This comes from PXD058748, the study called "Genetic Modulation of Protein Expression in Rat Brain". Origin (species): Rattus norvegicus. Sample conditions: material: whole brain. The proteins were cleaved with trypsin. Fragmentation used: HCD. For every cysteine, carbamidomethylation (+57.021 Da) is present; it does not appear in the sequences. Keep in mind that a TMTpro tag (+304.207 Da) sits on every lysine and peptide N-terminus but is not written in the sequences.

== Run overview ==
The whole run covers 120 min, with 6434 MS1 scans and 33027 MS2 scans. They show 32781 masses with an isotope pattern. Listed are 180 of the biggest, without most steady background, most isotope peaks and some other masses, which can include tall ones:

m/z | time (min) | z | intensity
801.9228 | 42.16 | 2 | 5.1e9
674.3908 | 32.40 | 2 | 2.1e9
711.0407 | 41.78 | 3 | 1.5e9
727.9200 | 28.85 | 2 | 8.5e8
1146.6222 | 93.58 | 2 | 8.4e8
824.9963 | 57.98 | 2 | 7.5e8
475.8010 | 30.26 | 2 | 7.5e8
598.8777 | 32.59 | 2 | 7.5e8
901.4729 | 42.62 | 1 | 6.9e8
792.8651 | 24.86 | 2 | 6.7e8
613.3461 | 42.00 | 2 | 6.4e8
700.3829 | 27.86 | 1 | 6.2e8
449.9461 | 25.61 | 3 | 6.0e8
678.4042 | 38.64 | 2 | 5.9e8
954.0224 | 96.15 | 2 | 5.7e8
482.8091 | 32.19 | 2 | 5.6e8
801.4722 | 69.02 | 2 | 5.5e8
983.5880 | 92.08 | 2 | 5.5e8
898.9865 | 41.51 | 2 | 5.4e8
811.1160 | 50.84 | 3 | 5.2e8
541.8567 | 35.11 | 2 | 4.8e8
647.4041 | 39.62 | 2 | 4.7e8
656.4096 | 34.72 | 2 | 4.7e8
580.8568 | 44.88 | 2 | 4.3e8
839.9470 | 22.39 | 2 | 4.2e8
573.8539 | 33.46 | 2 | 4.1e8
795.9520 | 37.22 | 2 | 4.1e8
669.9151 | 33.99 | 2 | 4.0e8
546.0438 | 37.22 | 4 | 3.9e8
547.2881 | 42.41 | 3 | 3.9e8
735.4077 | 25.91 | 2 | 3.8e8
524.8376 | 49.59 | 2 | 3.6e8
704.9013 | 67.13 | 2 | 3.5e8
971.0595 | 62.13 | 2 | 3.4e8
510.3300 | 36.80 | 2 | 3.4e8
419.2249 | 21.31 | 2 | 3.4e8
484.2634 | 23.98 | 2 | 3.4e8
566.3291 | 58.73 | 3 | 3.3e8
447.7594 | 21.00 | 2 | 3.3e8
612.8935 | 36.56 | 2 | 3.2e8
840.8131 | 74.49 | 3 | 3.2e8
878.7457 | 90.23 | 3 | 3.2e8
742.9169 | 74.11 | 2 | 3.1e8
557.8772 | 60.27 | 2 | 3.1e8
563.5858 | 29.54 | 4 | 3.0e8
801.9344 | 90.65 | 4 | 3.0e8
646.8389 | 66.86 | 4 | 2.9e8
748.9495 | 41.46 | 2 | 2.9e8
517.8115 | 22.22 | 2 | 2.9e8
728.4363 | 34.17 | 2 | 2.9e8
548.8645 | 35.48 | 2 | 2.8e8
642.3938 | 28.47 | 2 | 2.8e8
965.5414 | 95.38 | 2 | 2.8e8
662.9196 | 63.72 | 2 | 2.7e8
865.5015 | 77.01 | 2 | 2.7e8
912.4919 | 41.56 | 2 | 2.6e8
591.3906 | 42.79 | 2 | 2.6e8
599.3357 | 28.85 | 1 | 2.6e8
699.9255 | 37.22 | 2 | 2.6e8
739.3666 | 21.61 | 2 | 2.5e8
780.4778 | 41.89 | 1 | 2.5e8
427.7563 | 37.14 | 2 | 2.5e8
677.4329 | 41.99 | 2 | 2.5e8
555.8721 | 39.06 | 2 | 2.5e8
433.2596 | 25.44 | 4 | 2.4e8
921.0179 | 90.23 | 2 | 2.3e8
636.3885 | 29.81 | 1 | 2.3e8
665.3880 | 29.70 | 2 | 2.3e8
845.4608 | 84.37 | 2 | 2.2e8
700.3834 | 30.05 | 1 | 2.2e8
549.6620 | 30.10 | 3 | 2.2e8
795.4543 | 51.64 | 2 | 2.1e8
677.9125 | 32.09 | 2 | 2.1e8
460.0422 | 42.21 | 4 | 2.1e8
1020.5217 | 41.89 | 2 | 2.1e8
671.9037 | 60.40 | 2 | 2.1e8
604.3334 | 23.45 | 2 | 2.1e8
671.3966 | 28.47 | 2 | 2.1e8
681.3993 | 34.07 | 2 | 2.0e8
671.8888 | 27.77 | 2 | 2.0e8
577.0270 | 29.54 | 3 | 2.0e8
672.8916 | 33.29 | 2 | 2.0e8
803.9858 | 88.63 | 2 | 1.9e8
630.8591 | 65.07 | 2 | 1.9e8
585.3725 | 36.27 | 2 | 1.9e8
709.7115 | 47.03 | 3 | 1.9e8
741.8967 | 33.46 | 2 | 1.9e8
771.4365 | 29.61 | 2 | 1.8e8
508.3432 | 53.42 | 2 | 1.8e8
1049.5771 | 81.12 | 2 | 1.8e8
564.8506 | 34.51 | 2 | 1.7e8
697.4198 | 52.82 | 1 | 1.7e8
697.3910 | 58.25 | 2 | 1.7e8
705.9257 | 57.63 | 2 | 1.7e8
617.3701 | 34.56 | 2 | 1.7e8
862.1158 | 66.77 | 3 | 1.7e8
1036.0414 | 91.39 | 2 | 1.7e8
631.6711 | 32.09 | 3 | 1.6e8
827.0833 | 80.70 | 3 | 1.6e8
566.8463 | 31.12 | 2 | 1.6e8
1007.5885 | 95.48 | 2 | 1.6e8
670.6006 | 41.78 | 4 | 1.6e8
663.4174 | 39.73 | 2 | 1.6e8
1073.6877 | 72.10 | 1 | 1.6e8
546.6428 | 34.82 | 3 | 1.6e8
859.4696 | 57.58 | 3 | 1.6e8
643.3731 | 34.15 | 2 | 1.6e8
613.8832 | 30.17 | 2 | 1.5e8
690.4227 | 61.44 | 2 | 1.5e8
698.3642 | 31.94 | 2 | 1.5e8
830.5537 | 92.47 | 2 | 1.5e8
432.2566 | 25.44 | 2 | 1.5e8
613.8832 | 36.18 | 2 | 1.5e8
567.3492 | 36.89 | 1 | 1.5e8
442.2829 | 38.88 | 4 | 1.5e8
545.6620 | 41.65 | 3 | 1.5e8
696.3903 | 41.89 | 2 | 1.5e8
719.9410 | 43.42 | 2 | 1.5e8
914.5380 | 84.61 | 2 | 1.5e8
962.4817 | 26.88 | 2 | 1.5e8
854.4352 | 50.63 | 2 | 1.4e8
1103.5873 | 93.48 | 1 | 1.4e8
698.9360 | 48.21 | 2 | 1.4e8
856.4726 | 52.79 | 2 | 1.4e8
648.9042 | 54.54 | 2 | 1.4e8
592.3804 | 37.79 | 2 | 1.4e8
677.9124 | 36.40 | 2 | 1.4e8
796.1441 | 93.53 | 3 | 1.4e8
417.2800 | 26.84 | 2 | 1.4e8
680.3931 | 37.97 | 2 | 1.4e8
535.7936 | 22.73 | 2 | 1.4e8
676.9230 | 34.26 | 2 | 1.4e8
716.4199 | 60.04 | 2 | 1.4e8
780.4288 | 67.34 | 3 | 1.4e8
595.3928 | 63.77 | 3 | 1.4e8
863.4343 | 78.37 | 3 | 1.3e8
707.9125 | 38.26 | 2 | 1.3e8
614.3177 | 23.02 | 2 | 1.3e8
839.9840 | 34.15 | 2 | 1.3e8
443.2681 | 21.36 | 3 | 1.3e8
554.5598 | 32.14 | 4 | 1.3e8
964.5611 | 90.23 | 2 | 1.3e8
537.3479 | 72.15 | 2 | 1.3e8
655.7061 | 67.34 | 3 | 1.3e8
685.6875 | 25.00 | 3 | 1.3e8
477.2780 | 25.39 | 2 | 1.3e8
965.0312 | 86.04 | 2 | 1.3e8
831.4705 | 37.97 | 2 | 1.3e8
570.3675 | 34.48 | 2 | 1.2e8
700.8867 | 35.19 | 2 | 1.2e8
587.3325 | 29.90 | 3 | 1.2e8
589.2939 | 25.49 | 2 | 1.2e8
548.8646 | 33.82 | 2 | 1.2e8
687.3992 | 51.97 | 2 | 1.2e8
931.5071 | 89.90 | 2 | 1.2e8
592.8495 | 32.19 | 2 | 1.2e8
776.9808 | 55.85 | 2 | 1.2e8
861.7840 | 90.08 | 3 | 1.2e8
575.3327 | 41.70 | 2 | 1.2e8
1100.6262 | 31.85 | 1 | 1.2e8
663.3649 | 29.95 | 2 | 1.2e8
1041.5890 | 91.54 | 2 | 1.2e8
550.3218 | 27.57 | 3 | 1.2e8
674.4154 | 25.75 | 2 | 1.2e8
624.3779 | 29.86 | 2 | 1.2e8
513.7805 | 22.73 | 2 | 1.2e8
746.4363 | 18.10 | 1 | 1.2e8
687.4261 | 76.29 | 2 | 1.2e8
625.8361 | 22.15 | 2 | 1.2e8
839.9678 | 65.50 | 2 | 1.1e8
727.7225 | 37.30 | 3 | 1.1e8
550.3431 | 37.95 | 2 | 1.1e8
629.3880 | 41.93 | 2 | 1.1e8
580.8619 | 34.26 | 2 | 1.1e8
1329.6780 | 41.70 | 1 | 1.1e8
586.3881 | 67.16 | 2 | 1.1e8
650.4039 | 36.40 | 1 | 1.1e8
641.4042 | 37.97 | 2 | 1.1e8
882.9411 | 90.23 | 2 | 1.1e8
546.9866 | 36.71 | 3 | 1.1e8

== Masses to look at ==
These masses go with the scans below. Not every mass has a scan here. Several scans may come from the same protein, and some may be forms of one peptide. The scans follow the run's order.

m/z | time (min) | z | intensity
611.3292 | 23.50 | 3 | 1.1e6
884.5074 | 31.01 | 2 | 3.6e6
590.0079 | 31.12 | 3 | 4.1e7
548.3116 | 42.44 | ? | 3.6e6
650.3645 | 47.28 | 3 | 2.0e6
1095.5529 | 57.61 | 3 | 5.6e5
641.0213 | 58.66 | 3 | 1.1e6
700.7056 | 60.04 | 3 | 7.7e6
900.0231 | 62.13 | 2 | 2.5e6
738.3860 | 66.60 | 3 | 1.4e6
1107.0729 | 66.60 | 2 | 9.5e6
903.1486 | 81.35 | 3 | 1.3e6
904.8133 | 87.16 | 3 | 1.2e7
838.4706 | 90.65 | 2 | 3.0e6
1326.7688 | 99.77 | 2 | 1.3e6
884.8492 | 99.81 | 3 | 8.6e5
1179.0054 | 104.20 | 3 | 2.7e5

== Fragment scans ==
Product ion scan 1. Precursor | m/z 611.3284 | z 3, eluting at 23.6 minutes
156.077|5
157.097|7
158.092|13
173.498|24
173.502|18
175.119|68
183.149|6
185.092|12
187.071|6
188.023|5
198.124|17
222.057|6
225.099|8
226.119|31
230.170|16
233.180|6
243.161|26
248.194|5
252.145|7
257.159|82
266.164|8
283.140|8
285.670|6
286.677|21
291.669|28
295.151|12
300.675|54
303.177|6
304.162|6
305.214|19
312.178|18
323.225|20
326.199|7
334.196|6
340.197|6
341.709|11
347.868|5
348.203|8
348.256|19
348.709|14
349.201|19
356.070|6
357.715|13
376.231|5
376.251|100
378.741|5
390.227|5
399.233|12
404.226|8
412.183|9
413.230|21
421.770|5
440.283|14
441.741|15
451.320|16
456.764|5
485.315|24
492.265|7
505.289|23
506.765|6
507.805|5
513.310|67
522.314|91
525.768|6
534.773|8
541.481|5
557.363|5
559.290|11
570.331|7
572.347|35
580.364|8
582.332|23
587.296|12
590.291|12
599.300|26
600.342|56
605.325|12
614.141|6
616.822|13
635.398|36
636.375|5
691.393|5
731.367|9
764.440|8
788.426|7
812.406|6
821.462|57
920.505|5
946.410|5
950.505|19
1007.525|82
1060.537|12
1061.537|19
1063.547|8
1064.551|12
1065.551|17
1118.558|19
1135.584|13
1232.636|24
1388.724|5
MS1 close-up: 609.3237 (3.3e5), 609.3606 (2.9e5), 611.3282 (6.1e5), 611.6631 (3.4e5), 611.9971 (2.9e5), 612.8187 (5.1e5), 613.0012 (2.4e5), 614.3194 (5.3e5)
Proposed sequence: AHSPQGEGEIPLHR, 0.99
Explained peaks:
internal-SP-CO 157.097
y1-NH3 158.092
y1 175.119
internal-SP 185.092
internal-GE 187.071
internal-PQ-CO 198.124
internal-HS 225.099
internal-PQ 226.119
b2++ 257.159
internal-PQG 283.140
b3-H2O++ 291.669
y2-NH3 295.151
b3++ 300.675
whole tag 305.214
y2 312.178
b4-H2O++ 340.197
internal-PLH 348.203
a1 348.256
b4++ 349.201
b1 376.251
b5-H2O++ 404.226
internal-PQGE 412.183
b5++ 413.230
b6++ 441.741
a2 485.315
y4-NH3 505.289
b2 513.310
y4 522.314
b8-H2O++ 525.768
b8++ 534.773
y10-H2O++ 559.290
a3 572.347
b3-H2O 582.332
b9-H2O++ 590.291
b9++ 599.300
b3 600.342
precursor-H2O+++ 605.325
y11++ 616.822
y5 635.398
y6 764.440
y7 821.462
y8 950.505
y9 1007.525
y10-NH3 1118.558
y10 1135.584
y11 1232.636

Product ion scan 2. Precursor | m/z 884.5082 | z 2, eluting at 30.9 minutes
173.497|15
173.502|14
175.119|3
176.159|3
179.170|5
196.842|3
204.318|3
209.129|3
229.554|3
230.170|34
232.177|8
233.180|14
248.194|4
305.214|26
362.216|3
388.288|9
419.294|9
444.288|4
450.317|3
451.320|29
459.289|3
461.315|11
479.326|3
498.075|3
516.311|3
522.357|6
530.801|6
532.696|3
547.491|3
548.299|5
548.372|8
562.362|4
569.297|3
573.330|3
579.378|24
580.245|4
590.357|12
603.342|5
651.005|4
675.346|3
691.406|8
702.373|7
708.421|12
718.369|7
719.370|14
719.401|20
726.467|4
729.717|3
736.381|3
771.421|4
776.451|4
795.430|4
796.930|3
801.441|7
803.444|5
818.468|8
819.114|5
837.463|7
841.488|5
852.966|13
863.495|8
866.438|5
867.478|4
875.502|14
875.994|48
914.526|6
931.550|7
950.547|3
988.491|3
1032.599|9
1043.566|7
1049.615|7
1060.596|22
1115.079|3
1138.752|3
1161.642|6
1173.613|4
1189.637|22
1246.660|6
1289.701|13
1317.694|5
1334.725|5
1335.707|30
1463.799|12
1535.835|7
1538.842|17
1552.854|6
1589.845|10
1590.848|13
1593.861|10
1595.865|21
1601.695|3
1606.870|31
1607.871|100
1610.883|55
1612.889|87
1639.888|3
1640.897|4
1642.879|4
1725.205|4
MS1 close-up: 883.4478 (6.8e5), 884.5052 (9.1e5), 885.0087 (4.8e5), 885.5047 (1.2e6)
Proposed sequence: REEVLEEGAK, 0.99
Explained peaks:
whole tag 305.214
y1 451.320
b1 461.315
y7-H2O++ 516.311
y2 522.357
b6++ 530.801
a2 562.362
b2-NH3 573.330
y3 579.378
b2 590.357
a3 691.406
b3-NH3 702.373
y4 708.421
b3 719.401
b4-NH3 801.441
b4 818.468
y5 837.463
precursor-H2O++ 875.502
precursor-NH3++ 875.994
b5-NH3 914.526
b5 931.550
y6 950.547
a6 1032.599
b6-NH3 1043.566
y7 1049.615
b6 1060.596
y8-NH3 1161.642
b7 1189.637
b8 1246.660
y9-H2O 1289.701
b9 1317.694

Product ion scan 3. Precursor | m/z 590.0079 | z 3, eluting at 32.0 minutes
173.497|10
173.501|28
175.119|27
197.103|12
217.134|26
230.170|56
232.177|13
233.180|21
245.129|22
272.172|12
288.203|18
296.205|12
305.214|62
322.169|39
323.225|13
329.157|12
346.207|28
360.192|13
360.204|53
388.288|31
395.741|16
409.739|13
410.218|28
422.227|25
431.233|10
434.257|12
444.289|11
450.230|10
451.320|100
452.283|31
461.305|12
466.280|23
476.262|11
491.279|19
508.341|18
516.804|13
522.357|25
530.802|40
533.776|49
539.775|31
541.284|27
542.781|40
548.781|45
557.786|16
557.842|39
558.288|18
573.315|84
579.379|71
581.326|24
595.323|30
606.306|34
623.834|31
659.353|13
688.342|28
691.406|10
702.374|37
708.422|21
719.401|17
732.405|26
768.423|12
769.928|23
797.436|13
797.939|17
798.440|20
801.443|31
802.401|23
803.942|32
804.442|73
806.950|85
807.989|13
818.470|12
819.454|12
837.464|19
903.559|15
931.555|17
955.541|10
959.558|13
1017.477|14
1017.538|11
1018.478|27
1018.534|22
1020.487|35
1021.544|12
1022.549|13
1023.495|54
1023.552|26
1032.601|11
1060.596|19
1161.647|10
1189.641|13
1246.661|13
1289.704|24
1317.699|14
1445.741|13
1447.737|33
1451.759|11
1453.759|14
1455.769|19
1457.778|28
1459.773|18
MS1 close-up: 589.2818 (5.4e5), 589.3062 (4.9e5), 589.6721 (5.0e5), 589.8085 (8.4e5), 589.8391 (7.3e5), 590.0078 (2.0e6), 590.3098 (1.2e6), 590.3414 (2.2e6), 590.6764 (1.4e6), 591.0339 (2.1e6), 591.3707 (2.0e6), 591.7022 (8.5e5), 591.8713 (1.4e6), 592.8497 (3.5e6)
The same neutral mass as scan 2, at another charge. Recurring here: that scan's b7, b8, b9, y1, y2, y3, y4 and y5.
Proposed sequence: REEVLEEGAK, 0.99
Explained peaks:
whole tag 305.214
b3++ 360.204
b4++ 409.739
y1 451.320
b5++ 466.280
y7-NH3++ 516.804
y2 522.357
b6++ 530.802
y3 579.379
y8-NH3++ 581.326
b7++ 595.323
b8++ 623.834
b9++ 659.353
a3 691.406
b3-NH3 702.374
y4 708.422
b3 719.401
b4-NH3 801.443
b4 818.470
y5-H2O 819.454
y5 837.464
a5 903.559
b5 931.555
a6 1032.601
b6 1060.596
a7 1161.647
b7 1189.641
b8 1246.661
a9 1289.704
b9 1317.699

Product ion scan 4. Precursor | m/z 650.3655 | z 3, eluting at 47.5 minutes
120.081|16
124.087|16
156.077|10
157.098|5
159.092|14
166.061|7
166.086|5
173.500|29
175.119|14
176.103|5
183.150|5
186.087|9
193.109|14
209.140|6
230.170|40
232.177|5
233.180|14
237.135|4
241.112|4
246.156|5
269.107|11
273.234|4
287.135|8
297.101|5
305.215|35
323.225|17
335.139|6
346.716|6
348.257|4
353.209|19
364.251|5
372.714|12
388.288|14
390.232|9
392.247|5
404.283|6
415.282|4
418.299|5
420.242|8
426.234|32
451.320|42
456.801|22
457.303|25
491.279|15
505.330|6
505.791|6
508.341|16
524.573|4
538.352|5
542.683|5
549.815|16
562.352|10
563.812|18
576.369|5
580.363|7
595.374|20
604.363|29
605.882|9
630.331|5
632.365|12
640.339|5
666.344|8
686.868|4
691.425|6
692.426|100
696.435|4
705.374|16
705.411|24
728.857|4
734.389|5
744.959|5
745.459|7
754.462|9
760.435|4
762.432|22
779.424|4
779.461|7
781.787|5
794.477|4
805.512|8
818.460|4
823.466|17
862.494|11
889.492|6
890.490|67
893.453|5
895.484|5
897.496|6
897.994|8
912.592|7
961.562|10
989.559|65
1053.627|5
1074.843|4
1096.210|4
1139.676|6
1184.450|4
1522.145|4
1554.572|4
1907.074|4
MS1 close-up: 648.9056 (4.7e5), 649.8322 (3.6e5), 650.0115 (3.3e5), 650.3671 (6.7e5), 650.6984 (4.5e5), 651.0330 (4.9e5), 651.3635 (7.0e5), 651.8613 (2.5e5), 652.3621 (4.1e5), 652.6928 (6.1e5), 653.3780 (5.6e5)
Proposed sequence: GEITGQVHMPSGK, 0.99
Explained peaks:
internal-TGQ 287.135
whole tag 305.215
y4++ 346.716
y1 451.320
b2 491.279
y2 508.341
b8++ 563.812
a3 576.369
y3 595.374
b3 604.363
y4 692.426
b4 705.411
b5 762.432
y5 823.466
a6 862.494
b6 890.490
a7 961.562
b7 989.559

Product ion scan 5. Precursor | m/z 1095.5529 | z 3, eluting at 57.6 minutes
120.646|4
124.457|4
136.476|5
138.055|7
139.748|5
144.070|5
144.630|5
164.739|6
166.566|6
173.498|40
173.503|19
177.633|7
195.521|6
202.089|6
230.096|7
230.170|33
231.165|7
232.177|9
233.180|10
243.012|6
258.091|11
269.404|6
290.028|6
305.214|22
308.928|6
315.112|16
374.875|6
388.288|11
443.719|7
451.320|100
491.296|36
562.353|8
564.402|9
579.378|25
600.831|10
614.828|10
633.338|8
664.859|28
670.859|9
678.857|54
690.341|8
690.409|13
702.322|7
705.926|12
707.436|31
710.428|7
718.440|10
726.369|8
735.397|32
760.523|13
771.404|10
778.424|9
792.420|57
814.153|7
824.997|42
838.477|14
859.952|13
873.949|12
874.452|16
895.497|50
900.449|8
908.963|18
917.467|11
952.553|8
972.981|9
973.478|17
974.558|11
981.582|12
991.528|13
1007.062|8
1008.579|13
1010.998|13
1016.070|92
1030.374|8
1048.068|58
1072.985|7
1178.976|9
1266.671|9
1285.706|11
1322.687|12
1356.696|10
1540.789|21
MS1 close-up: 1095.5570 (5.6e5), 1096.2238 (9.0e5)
Proposed sequence: KEDSCQLNYSEGPCLGMQQK, 0.99
Explained peaks:
internal-PC-CO 230.096
internal-PC 258.091
whole tag 305.214
internal-GPC 315.112
y1 451.320
b3++ 491.296
y2-NH3 562.353
y2 579.378
b5++ 614.828
y8++ 633.338
b6++ 678.857
y3-NH3 690.409
y3 707.436
y10++ 726.369
b7++ 735.397
b8++ 792.420
y4 838.477
b9++ 873.949
b9++ iso1 874.452
y5 895.497
b10-NH3++ 908.963
b10++ 917.467
b11-H2O++ 972.981
b11-NH3++ 973.478
b3 981.582
y6 1008.579
y9 1322.687
b6 1356.696

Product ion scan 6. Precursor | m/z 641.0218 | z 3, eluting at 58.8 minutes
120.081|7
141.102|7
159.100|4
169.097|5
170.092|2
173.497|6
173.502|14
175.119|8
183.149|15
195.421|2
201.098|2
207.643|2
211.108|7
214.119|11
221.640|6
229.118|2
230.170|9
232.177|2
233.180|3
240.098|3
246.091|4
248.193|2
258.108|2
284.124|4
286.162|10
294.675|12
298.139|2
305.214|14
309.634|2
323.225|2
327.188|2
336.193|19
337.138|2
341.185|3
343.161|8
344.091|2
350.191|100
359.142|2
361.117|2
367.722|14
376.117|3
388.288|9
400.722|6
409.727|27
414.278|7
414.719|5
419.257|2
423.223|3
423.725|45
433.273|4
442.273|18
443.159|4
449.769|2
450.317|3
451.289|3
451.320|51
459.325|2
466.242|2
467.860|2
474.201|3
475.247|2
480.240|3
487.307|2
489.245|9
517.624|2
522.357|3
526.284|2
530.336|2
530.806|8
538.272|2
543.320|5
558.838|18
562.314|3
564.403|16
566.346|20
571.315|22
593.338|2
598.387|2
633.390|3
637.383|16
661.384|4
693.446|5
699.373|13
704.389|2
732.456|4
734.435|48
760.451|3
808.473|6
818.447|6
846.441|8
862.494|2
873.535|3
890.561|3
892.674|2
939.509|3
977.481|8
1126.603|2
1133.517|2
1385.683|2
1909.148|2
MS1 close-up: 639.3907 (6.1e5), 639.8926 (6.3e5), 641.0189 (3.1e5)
Proposed sequence: HEQFMPIPADK, 0.99
Explained peaks:
immonium F 120.081
internal-PA-CO 141.102
internal-PA 169.097
b1++ 221.640
internal-EQ-H2O 240.098
internal-EQ 258.108
internal-PAD 284.124
b2++ 286.162
whole tag 305.214
b3-H2O++ 341.185
b3++ 350.191
y4++ 367.722
a1 414.278
b4-H2O++ 414.719
b4++ 423.725
b1 442.273
y1 451.320
b5-H2O++ 480.240
b5++ 489.245
a2 543.320
y2 566.346
b2 571.315
y3 637.383
b3 699.373
y4 734.435
a4 818.447
b4 846.441
b5 977.481

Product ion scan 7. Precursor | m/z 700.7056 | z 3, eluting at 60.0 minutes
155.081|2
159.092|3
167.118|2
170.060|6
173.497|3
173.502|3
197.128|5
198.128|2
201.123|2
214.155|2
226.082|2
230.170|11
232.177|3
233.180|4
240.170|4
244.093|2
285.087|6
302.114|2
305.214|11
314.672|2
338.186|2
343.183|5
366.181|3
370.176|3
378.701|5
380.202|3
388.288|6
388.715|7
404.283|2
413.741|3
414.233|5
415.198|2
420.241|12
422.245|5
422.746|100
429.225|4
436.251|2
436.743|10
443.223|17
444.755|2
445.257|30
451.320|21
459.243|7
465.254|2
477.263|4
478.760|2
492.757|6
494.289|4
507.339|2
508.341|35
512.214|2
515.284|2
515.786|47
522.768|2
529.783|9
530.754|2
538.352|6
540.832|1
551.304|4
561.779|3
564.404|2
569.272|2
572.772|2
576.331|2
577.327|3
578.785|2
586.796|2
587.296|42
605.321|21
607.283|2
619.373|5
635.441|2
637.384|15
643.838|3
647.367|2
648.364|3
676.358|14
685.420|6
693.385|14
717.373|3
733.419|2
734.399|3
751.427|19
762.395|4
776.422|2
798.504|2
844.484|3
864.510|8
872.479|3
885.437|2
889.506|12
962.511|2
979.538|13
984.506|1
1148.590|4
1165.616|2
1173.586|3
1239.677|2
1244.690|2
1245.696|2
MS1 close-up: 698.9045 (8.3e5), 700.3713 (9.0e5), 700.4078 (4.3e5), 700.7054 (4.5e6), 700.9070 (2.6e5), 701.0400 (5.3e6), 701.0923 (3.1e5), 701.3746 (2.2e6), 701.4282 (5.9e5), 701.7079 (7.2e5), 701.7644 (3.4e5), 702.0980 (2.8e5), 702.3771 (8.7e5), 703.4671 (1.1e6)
Proposed sequence: AHDGAEVCSAIFSK, 0.90
Explained peaks:
whole tag 305.214
b3++ 314.672
b4++ 343.183
b5++ 378.701
b6++ 443.223
y1 451.320
b7++ 492.757
y2 538.352
b8++ 572.772
b9-H2O++ 607.283
y3 685.420
y4 798.504
b6 885.437
b7 984.506

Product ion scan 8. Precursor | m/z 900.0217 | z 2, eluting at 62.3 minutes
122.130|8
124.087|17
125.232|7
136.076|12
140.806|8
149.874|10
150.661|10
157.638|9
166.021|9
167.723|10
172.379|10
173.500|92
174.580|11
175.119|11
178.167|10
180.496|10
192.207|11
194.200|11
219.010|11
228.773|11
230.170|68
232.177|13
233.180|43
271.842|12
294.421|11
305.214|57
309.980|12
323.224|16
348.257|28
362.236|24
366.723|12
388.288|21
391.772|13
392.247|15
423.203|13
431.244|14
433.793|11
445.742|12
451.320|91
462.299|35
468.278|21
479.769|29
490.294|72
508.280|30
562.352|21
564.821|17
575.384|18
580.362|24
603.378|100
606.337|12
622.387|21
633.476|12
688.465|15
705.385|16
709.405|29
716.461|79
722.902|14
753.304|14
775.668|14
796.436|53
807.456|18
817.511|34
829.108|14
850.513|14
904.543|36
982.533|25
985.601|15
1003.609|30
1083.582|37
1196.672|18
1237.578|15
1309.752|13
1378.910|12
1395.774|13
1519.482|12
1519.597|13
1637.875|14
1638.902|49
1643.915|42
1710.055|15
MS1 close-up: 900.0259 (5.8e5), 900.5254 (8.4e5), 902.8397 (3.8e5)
Proposed sequence: GQLLTSVSEEK, 0.99
Explained peaks:
whole tag 305.214
b1 362.236
y1 451.320
a2 462.299
b2 490.294
y2-H2O 562.352
a3 575.384
y2 580.362
b3 603.378
a4 688.465
y3 709.405
b4 716.461
y4 796.436
b5 817.511
b6 904.543
y6 982.533
b7-H2O 985.601
b7 1003.609
y7 1083.582
y8 1196.672
y9 1309.752

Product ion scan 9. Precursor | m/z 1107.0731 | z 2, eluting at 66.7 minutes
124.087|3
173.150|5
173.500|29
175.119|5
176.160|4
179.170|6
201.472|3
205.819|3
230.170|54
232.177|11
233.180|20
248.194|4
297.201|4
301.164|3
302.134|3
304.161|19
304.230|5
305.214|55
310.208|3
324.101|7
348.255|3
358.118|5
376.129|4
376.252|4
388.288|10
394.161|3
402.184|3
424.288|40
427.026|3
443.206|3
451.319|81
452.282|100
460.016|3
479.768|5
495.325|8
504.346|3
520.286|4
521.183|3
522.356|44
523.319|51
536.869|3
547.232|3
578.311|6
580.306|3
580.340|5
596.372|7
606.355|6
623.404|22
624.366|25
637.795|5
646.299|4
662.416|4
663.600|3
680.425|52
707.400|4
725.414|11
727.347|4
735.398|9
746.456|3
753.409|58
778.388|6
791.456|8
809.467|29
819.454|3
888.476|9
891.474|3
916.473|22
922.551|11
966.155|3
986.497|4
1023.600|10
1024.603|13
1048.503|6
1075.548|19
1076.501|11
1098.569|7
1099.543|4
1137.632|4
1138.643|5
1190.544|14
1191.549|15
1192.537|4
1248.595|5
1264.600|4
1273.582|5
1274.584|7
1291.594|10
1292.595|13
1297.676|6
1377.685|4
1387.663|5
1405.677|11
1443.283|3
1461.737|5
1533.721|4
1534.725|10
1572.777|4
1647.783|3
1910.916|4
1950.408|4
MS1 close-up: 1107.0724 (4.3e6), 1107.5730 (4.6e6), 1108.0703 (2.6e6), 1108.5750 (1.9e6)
Proposed sequence: FATEYCNTIEGTAK, 0.99
Explained peaks:
internal-ATE 302.134
whole tag 305.214
internal-YC 324.101
internal-CNT-H2O 358.118
internal-CNT 376.129
internal-TEY 394.161
a1 424.288
y1 451.319
b1 452.282
a2 495.325
y2-H2O 504.346
y2 522.356
b2 523.319
a3 596.372
b3-H2O 606.355
y3 623.404
b3 624.366
y4-H2O 662.416
y4 680.425
a4 725.414
b4-H2O 735.398
b4 753.409
y5-H2O 791.456
y5 809.467
a5 888.476
b5 916.473
y6 922.551
y7 1023.600
y7 iso1 1024.603
a6 1048.503
b6 1076.501
y8 1137.632
y8 iso1 1138.643
b7 1190.544
b7 iso1 1191.549
b8-H2O 1273.582
b8-H2O iso1 1274.584
b8 1291.594
b8 iso1 1292.595
y9 1297.676
b9-NH3 1387.663
b10 1533.721

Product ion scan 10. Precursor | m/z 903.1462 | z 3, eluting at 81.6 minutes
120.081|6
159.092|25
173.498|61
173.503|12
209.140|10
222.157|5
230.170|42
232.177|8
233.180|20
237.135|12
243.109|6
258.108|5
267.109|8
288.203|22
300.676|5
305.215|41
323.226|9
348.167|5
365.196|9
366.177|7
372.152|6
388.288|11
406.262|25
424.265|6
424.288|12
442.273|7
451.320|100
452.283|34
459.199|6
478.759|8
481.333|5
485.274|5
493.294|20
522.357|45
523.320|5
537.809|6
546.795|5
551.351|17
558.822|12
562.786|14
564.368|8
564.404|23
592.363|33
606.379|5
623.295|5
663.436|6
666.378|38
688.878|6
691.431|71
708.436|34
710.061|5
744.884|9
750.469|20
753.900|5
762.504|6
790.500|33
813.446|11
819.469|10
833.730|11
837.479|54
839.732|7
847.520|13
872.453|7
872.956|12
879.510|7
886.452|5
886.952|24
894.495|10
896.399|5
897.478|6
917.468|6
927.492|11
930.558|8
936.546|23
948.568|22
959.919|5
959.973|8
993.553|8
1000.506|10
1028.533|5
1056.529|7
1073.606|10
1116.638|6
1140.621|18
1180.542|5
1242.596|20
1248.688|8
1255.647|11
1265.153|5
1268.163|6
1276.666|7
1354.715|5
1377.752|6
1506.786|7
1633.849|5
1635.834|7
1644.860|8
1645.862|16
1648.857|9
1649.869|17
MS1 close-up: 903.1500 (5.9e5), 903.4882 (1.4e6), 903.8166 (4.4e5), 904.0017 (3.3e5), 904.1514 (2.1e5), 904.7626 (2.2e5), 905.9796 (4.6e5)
Proposed sequence: TSVVVGTWNQEEHVEWAK, 0.99
Explained peaks:
immonium W 159.092
whole tag 305.215
internal-EHV-H2O 348.167
internal-EHV 366.177
internal-NQE 372.152
b1 406.262
y1 451.320
internal-GTWN 459.199
b2 493.294
y2 522.357
a3 564.368
b3 592.363
a4 663.436
b4 691.431
y3 708.436
a5 762.504
b5 790.500
y4-H2O 819.469
y4 837.479
b6 847.520
b13++ 886.452
precursor-NH3+++ 897.478
b7-H2O 930.558
y5 936.546
b7 948.568
b15++ 1000.506
y6 1073.606
b8-H2O 1116.638
b9 1248.688

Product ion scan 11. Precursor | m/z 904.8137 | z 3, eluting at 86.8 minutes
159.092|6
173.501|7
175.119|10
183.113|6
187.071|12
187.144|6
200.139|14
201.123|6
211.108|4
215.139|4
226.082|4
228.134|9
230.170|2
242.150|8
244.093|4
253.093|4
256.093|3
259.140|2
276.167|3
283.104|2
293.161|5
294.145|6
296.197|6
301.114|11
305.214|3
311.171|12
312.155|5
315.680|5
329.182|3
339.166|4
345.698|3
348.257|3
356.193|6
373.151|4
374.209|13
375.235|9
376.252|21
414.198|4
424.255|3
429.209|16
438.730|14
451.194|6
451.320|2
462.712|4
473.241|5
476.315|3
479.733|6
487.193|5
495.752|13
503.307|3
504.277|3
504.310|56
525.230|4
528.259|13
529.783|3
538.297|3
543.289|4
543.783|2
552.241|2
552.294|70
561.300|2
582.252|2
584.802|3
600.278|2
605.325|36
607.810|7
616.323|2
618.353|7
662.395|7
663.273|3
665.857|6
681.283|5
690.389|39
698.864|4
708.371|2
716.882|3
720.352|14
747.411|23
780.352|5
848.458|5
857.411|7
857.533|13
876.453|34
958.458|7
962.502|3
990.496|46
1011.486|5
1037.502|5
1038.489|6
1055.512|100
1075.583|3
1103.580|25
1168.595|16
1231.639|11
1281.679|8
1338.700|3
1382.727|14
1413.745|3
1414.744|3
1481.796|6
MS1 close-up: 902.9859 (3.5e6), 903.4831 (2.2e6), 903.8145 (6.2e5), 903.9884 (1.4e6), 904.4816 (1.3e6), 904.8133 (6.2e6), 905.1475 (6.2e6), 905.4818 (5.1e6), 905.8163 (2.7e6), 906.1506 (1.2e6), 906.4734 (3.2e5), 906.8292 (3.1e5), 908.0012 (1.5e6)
Proposed sequence: AQWGENLQVTLIPTHDTEVTR, 0.99
Explained peaks:
immonium W 159.092
y1 175.119
internal-VT-H2O 183.113
internal-GE 187.071
internal-TL-CO 187.144
internal-NL-CO 200.139
internal-VT 201.123
internal-TL 215.139
internal-EN-H2O 226.082
internal-NL 228.134
internal-LQ 242.150
internal-EN 244.093
internal-HD 253.093
y2-NH3 259.140
y2 276.167
internal-GEN-H2O 283.104
internal-GEN 301.114
whole tag 305.214
internal-QVT-H2O 311.171
internal-QVT 329.182
a1 348.257
internal-NLQ 356.193
internal-WGE 373.151
y3 375.235
b1 376.252
internal-GENL 414.198
y7++ 429.209
internal-PTHD 451.194
a2 476.315
y8++ 479.733
internal-WGEN 487.193
y4 504.277
b2 504.310
y9++ 528.259
internal-PTHDT 552.241
y10++ 584.802
y5 605.325
a3 662.395
internal-PTHDTE 681.283
b3 690.389
y6 720.352
b4 747.411
a5 848.458
y7 857.411
b5 876.453
y8 958.458
a6 962.502
b6 990.496
y9-H2O 1037.502
y9-NH3 1038.489
y9 1055.512
a7 1075.583
b7 1103.580
y10 1168.595
b8 1231.639
y11 1281.679
y12 1382.727
b10-H2O 1413.745
b10-H2O iso1 1414.744
y13 1481.796

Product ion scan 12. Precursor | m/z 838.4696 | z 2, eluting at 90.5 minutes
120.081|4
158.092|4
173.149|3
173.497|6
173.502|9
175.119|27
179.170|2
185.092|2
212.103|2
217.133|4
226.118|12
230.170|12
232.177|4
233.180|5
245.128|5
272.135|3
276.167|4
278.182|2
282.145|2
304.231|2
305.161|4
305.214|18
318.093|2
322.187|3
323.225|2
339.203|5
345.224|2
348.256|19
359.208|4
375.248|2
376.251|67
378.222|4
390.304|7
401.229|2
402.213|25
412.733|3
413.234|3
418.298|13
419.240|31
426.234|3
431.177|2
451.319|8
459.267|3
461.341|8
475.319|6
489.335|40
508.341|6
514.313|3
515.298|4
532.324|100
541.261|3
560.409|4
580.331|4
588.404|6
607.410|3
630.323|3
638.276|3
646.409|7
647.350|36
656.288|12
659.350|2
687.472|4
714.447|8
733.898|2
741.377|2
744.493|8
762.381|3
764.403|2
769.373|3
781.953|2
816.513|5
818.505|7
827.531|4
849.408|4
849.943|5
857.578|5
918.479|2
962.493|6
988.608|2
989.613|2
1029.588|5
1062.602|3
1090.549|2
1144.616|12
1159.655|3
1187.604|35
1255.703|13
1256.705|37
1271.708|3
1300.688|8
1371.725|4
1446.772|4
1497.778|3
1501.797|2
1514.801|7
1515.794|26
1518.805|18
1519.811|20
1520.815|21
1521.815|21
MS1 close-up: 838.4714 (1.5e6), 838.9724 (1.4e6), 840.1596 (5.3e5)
Proposed sequence: ALPQLSDDIPFR, 0.99
Explained peaks:
immonium F 120.081
y1-NH3 158.092
y1 175.119
internal-PF-CO 217.133
internal-PQ 226.118
internal-PF 245.128
y2-NH3 305.161
whole tag 305.214
internal-SDD 318.093
y2 322.187
internal-LPQ 339.203
a1 348.256
b1 376.251
y3-H2O 401.229
y3-NH3 402.213
y3 419.240
internal-PQLS 426.234
internal-LSDD 431.177
a2 461.341
b2 489.335
y4-H2O 514.313
y4-NH3 515.298
y4 532.324
internal-PQLSD 541.261
y5-NH3 630.323
y5 647.350
internal-PQLSDD 656.288
b4 714.447
y6 762.381
b5 827.531
y7 849.408
y8 962.493
b7 1029.588
y9 1090.549
b8 1144.616
y10 1187.604
y11 1300.688
Looks chimeric with: IGIVGLPNVGK (2+, m/z 838.04): y1 451.319, b2 475.319, y2 508.341, b3 588.404, y3 607.410, b4 687.472, b5 744.493, y5 818.505, b6 857.578, y7 988.608

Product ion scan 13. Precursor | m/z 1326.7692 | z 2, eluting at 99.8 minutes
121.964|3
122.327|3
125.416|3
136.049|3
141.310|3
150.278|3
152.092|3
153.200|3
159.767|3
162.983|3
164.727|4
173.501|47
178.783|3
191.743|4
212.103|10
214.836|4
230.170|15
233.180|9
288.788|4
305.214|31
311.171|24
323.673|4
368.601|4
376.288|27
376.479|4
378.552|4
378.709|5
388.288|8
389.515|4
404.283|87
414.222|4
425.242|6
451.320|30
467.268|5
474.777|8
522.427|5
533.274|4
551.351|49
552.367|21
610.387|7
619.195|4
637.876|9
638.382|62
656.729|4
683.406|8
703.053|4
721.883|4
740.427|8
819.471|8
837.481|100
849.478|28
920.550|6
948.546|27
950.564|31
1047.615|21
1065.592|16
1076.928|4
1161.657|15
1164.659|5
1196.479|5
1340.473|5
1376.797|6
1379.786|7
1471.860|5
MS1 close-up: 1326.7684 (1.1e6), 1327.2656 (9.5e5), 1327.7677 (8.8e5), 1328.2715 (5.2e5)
Proposed sequence: VFSPNVVNLTLVDLPGMTK, 0.99
Explained peaks:
internal-PN 212.103
whole tag 305.214
internal-PNV 311.171
a1 376.288
b1 404.283
internal-VDLP 425.242
y1 451.320
b2 551.351
y2 552.367
a3 610.387
b3 638.382
y3 683.406
y4 740.427
y5-H2O 819.471
y5 837.481
b5 849.478
a6 920.550
b6 948.546
y6 950.564
b7 1047.615
y7 1065.592
b8 1161.657
y8 1164.659

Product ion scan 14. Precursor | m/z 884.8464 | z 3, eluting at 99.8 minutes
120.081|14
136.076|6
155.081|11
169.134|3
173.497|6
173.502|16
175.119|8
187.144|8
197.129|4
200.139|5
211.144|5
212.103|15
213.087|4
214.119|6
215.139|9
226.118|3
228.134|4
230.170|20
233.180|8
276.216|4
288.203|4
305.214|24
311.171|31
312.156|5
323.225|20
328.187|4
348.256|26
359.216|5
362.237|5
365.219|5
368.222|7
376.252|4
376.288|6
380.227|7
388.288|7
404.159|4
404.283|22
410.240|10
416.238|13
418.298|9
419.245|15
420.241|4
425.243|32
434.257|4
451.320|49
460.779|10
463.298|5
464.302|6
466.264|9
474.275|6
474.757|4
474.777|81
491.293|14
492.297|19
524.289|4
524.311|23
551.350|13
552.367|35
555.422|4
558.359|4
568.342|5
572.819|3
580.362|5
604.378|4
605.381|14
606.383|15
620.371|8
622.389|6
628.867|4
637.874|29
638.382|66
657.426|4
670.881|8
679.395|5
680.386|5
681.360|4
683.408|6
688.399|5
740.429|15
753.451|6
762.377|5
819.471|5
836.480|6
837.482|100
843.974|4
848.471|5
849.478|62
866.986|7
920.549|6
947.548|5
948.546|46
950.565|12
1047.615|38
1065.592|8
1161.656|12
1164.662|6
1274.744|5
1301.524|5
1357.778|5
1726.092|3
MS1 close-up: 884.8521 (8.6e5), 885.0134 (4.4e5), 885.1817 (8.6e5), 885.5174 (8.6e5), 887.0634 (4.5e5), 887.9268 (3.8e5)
Same neutral mass as scan 13, in a different charge state and at about the same time. Recurring here: scan 13's y1, y2, y3, y4, y5, y6, y7 and y8.
Proposed sequence: VFSPNVVNLTLVDLPGMTK, 0.99
Explained peaks:
immonium F 120.081
internal-PG 155.081
internal-LT-CO 187.144
internal-LT-H2O 197.129
internal-NL-CO 200.139
internal-LP 211.144
internal-PN 212.103
internal-NV 214.119
internal-LT 215.139
internal-NL 228.134
whole tag 305.214
internal-PNV 311.171
internal-LVD 328.187
a1 376.288
b1 404.283
y5-H2O++ 410.240
y5++ 419.245
y1 451.320
y7-H2O++ 524.289
b2 551.350
y2 552.367
b3-H2O 620.371
b3 638.382
y3 683.408
y4 740.429
y5-H2O 819.471
y5 837.482
b5 849.478
a6 920.549
b6 948.546
y6 950.565
b7 1047.615
y7 1065.592
b8 1161.656
y8 1164.662
b9 1274.744
b10-H2O 1357.778

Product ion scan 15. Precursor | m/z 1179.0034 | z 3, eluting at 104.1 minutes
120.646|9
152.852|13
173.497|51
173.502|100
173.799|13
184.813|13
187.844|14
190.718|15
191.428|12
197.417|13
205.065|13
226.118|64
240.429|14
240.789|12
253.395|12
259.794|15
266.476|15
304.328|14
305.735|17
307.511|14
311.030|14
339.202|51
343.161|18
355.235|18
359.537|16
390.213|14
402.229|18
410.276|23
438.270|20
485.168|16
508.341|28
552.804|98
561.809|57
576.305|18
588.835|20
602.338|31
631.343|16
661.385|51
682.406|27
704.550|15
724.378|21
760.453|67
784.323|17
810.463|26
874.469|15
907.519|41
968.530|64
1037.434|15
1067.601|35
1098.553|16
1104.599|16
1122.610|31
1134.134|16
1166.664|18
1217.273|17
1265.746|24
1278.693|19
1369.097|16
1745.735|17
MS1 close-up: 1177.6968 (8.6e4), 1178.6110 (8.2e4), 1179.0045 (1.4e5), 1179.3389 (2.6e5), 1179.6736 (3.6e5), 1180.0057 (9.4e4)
Proposed sequence: LQDVFNTVGADIIQLPQIVVVGTQSSGK, 0.90
Explained peaks:
internal-QLP 339.202
internal-QDV 343.161
internal-IIQ 355.235
internal-PQIV 438.270
y2 508.341
b3 661.385
y4 682.406
b4 760.453
y5 810.463
b5 907.519
y7 968.530
y8 1067.601
b7-H2O 1104.599
b7 1122.610
y9 1166.664
y10 1265.746
b9 1278.693

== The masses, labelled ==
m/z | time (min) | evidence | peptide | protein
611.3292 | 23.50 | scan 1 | AHSPQGEGEIPLHR | Shank3
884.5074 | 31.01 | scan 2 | REEVLEEGAK | Map1a
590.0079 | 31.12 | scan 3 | REEVLEEGAK | Map1a
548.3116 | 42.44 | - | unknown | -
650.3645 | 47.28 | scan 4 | GEITGQVHMPSGK | Flnb
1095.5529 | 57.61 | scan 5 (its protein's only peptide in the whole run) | KEDSCQLNYSEGPCLGMQQK | Ambp (rests on one peptide)
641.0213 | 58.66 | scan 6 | HEQFMPIPADK | Prrc2c
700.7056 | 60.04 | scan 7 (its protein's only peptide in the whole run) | AHDGAEVCSAIFSK | Cstf1 (rests on one peptide)
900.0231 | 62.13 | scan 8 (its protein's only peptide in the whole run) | GQLLTSVSEEK | Pdyn (rests on one peptide)
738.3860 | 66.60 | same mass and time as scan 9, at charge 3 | FATEYCNTIEGTAK | Dnm1l
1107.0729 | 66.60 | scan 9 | FATEYCNTIEGTAK | Dnm1l
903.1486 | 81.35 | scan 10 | TSVVVGTWNQEEHVEWAK | Erlec1
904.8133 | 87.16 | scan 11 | AQWGENLQVTLIPTHDTEVTR | Map1a
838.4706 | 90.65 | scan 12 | ALPQLSDDIPFR | Erlec1
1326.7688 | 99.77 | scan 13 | VFSPNVVNLTLVDLPGMTK | Dnm1l
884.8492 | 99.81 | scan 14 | VFSPNVVNLTLVDLPGMTK | Dnm1l
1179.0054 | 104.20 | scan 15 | LQDVFNTVGADIIQLPQIVVVGTQSSGK | Dnm1l

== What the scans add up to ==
- Scans 2, 3 and 11: 2 peptides of Microtubule-associated protein 1A (Map1a, P34926). These scans cover residues 337-346 and 2716-2736 of its 2774 residues.
- Scans 9, 13, 14 and 15: 3 peptides of Dynamin-1-like protein (Dnm1l, O35303). These scans cover residues 11-38, 147-165 and 353-366 of its 755 residues.
- Scans 10 and 12: 2 peptides of Endoplasmic reticulum lectin (Erlec1, A6JQD3). These scans cover residues 33-44 and 373-390 of its 482 residues.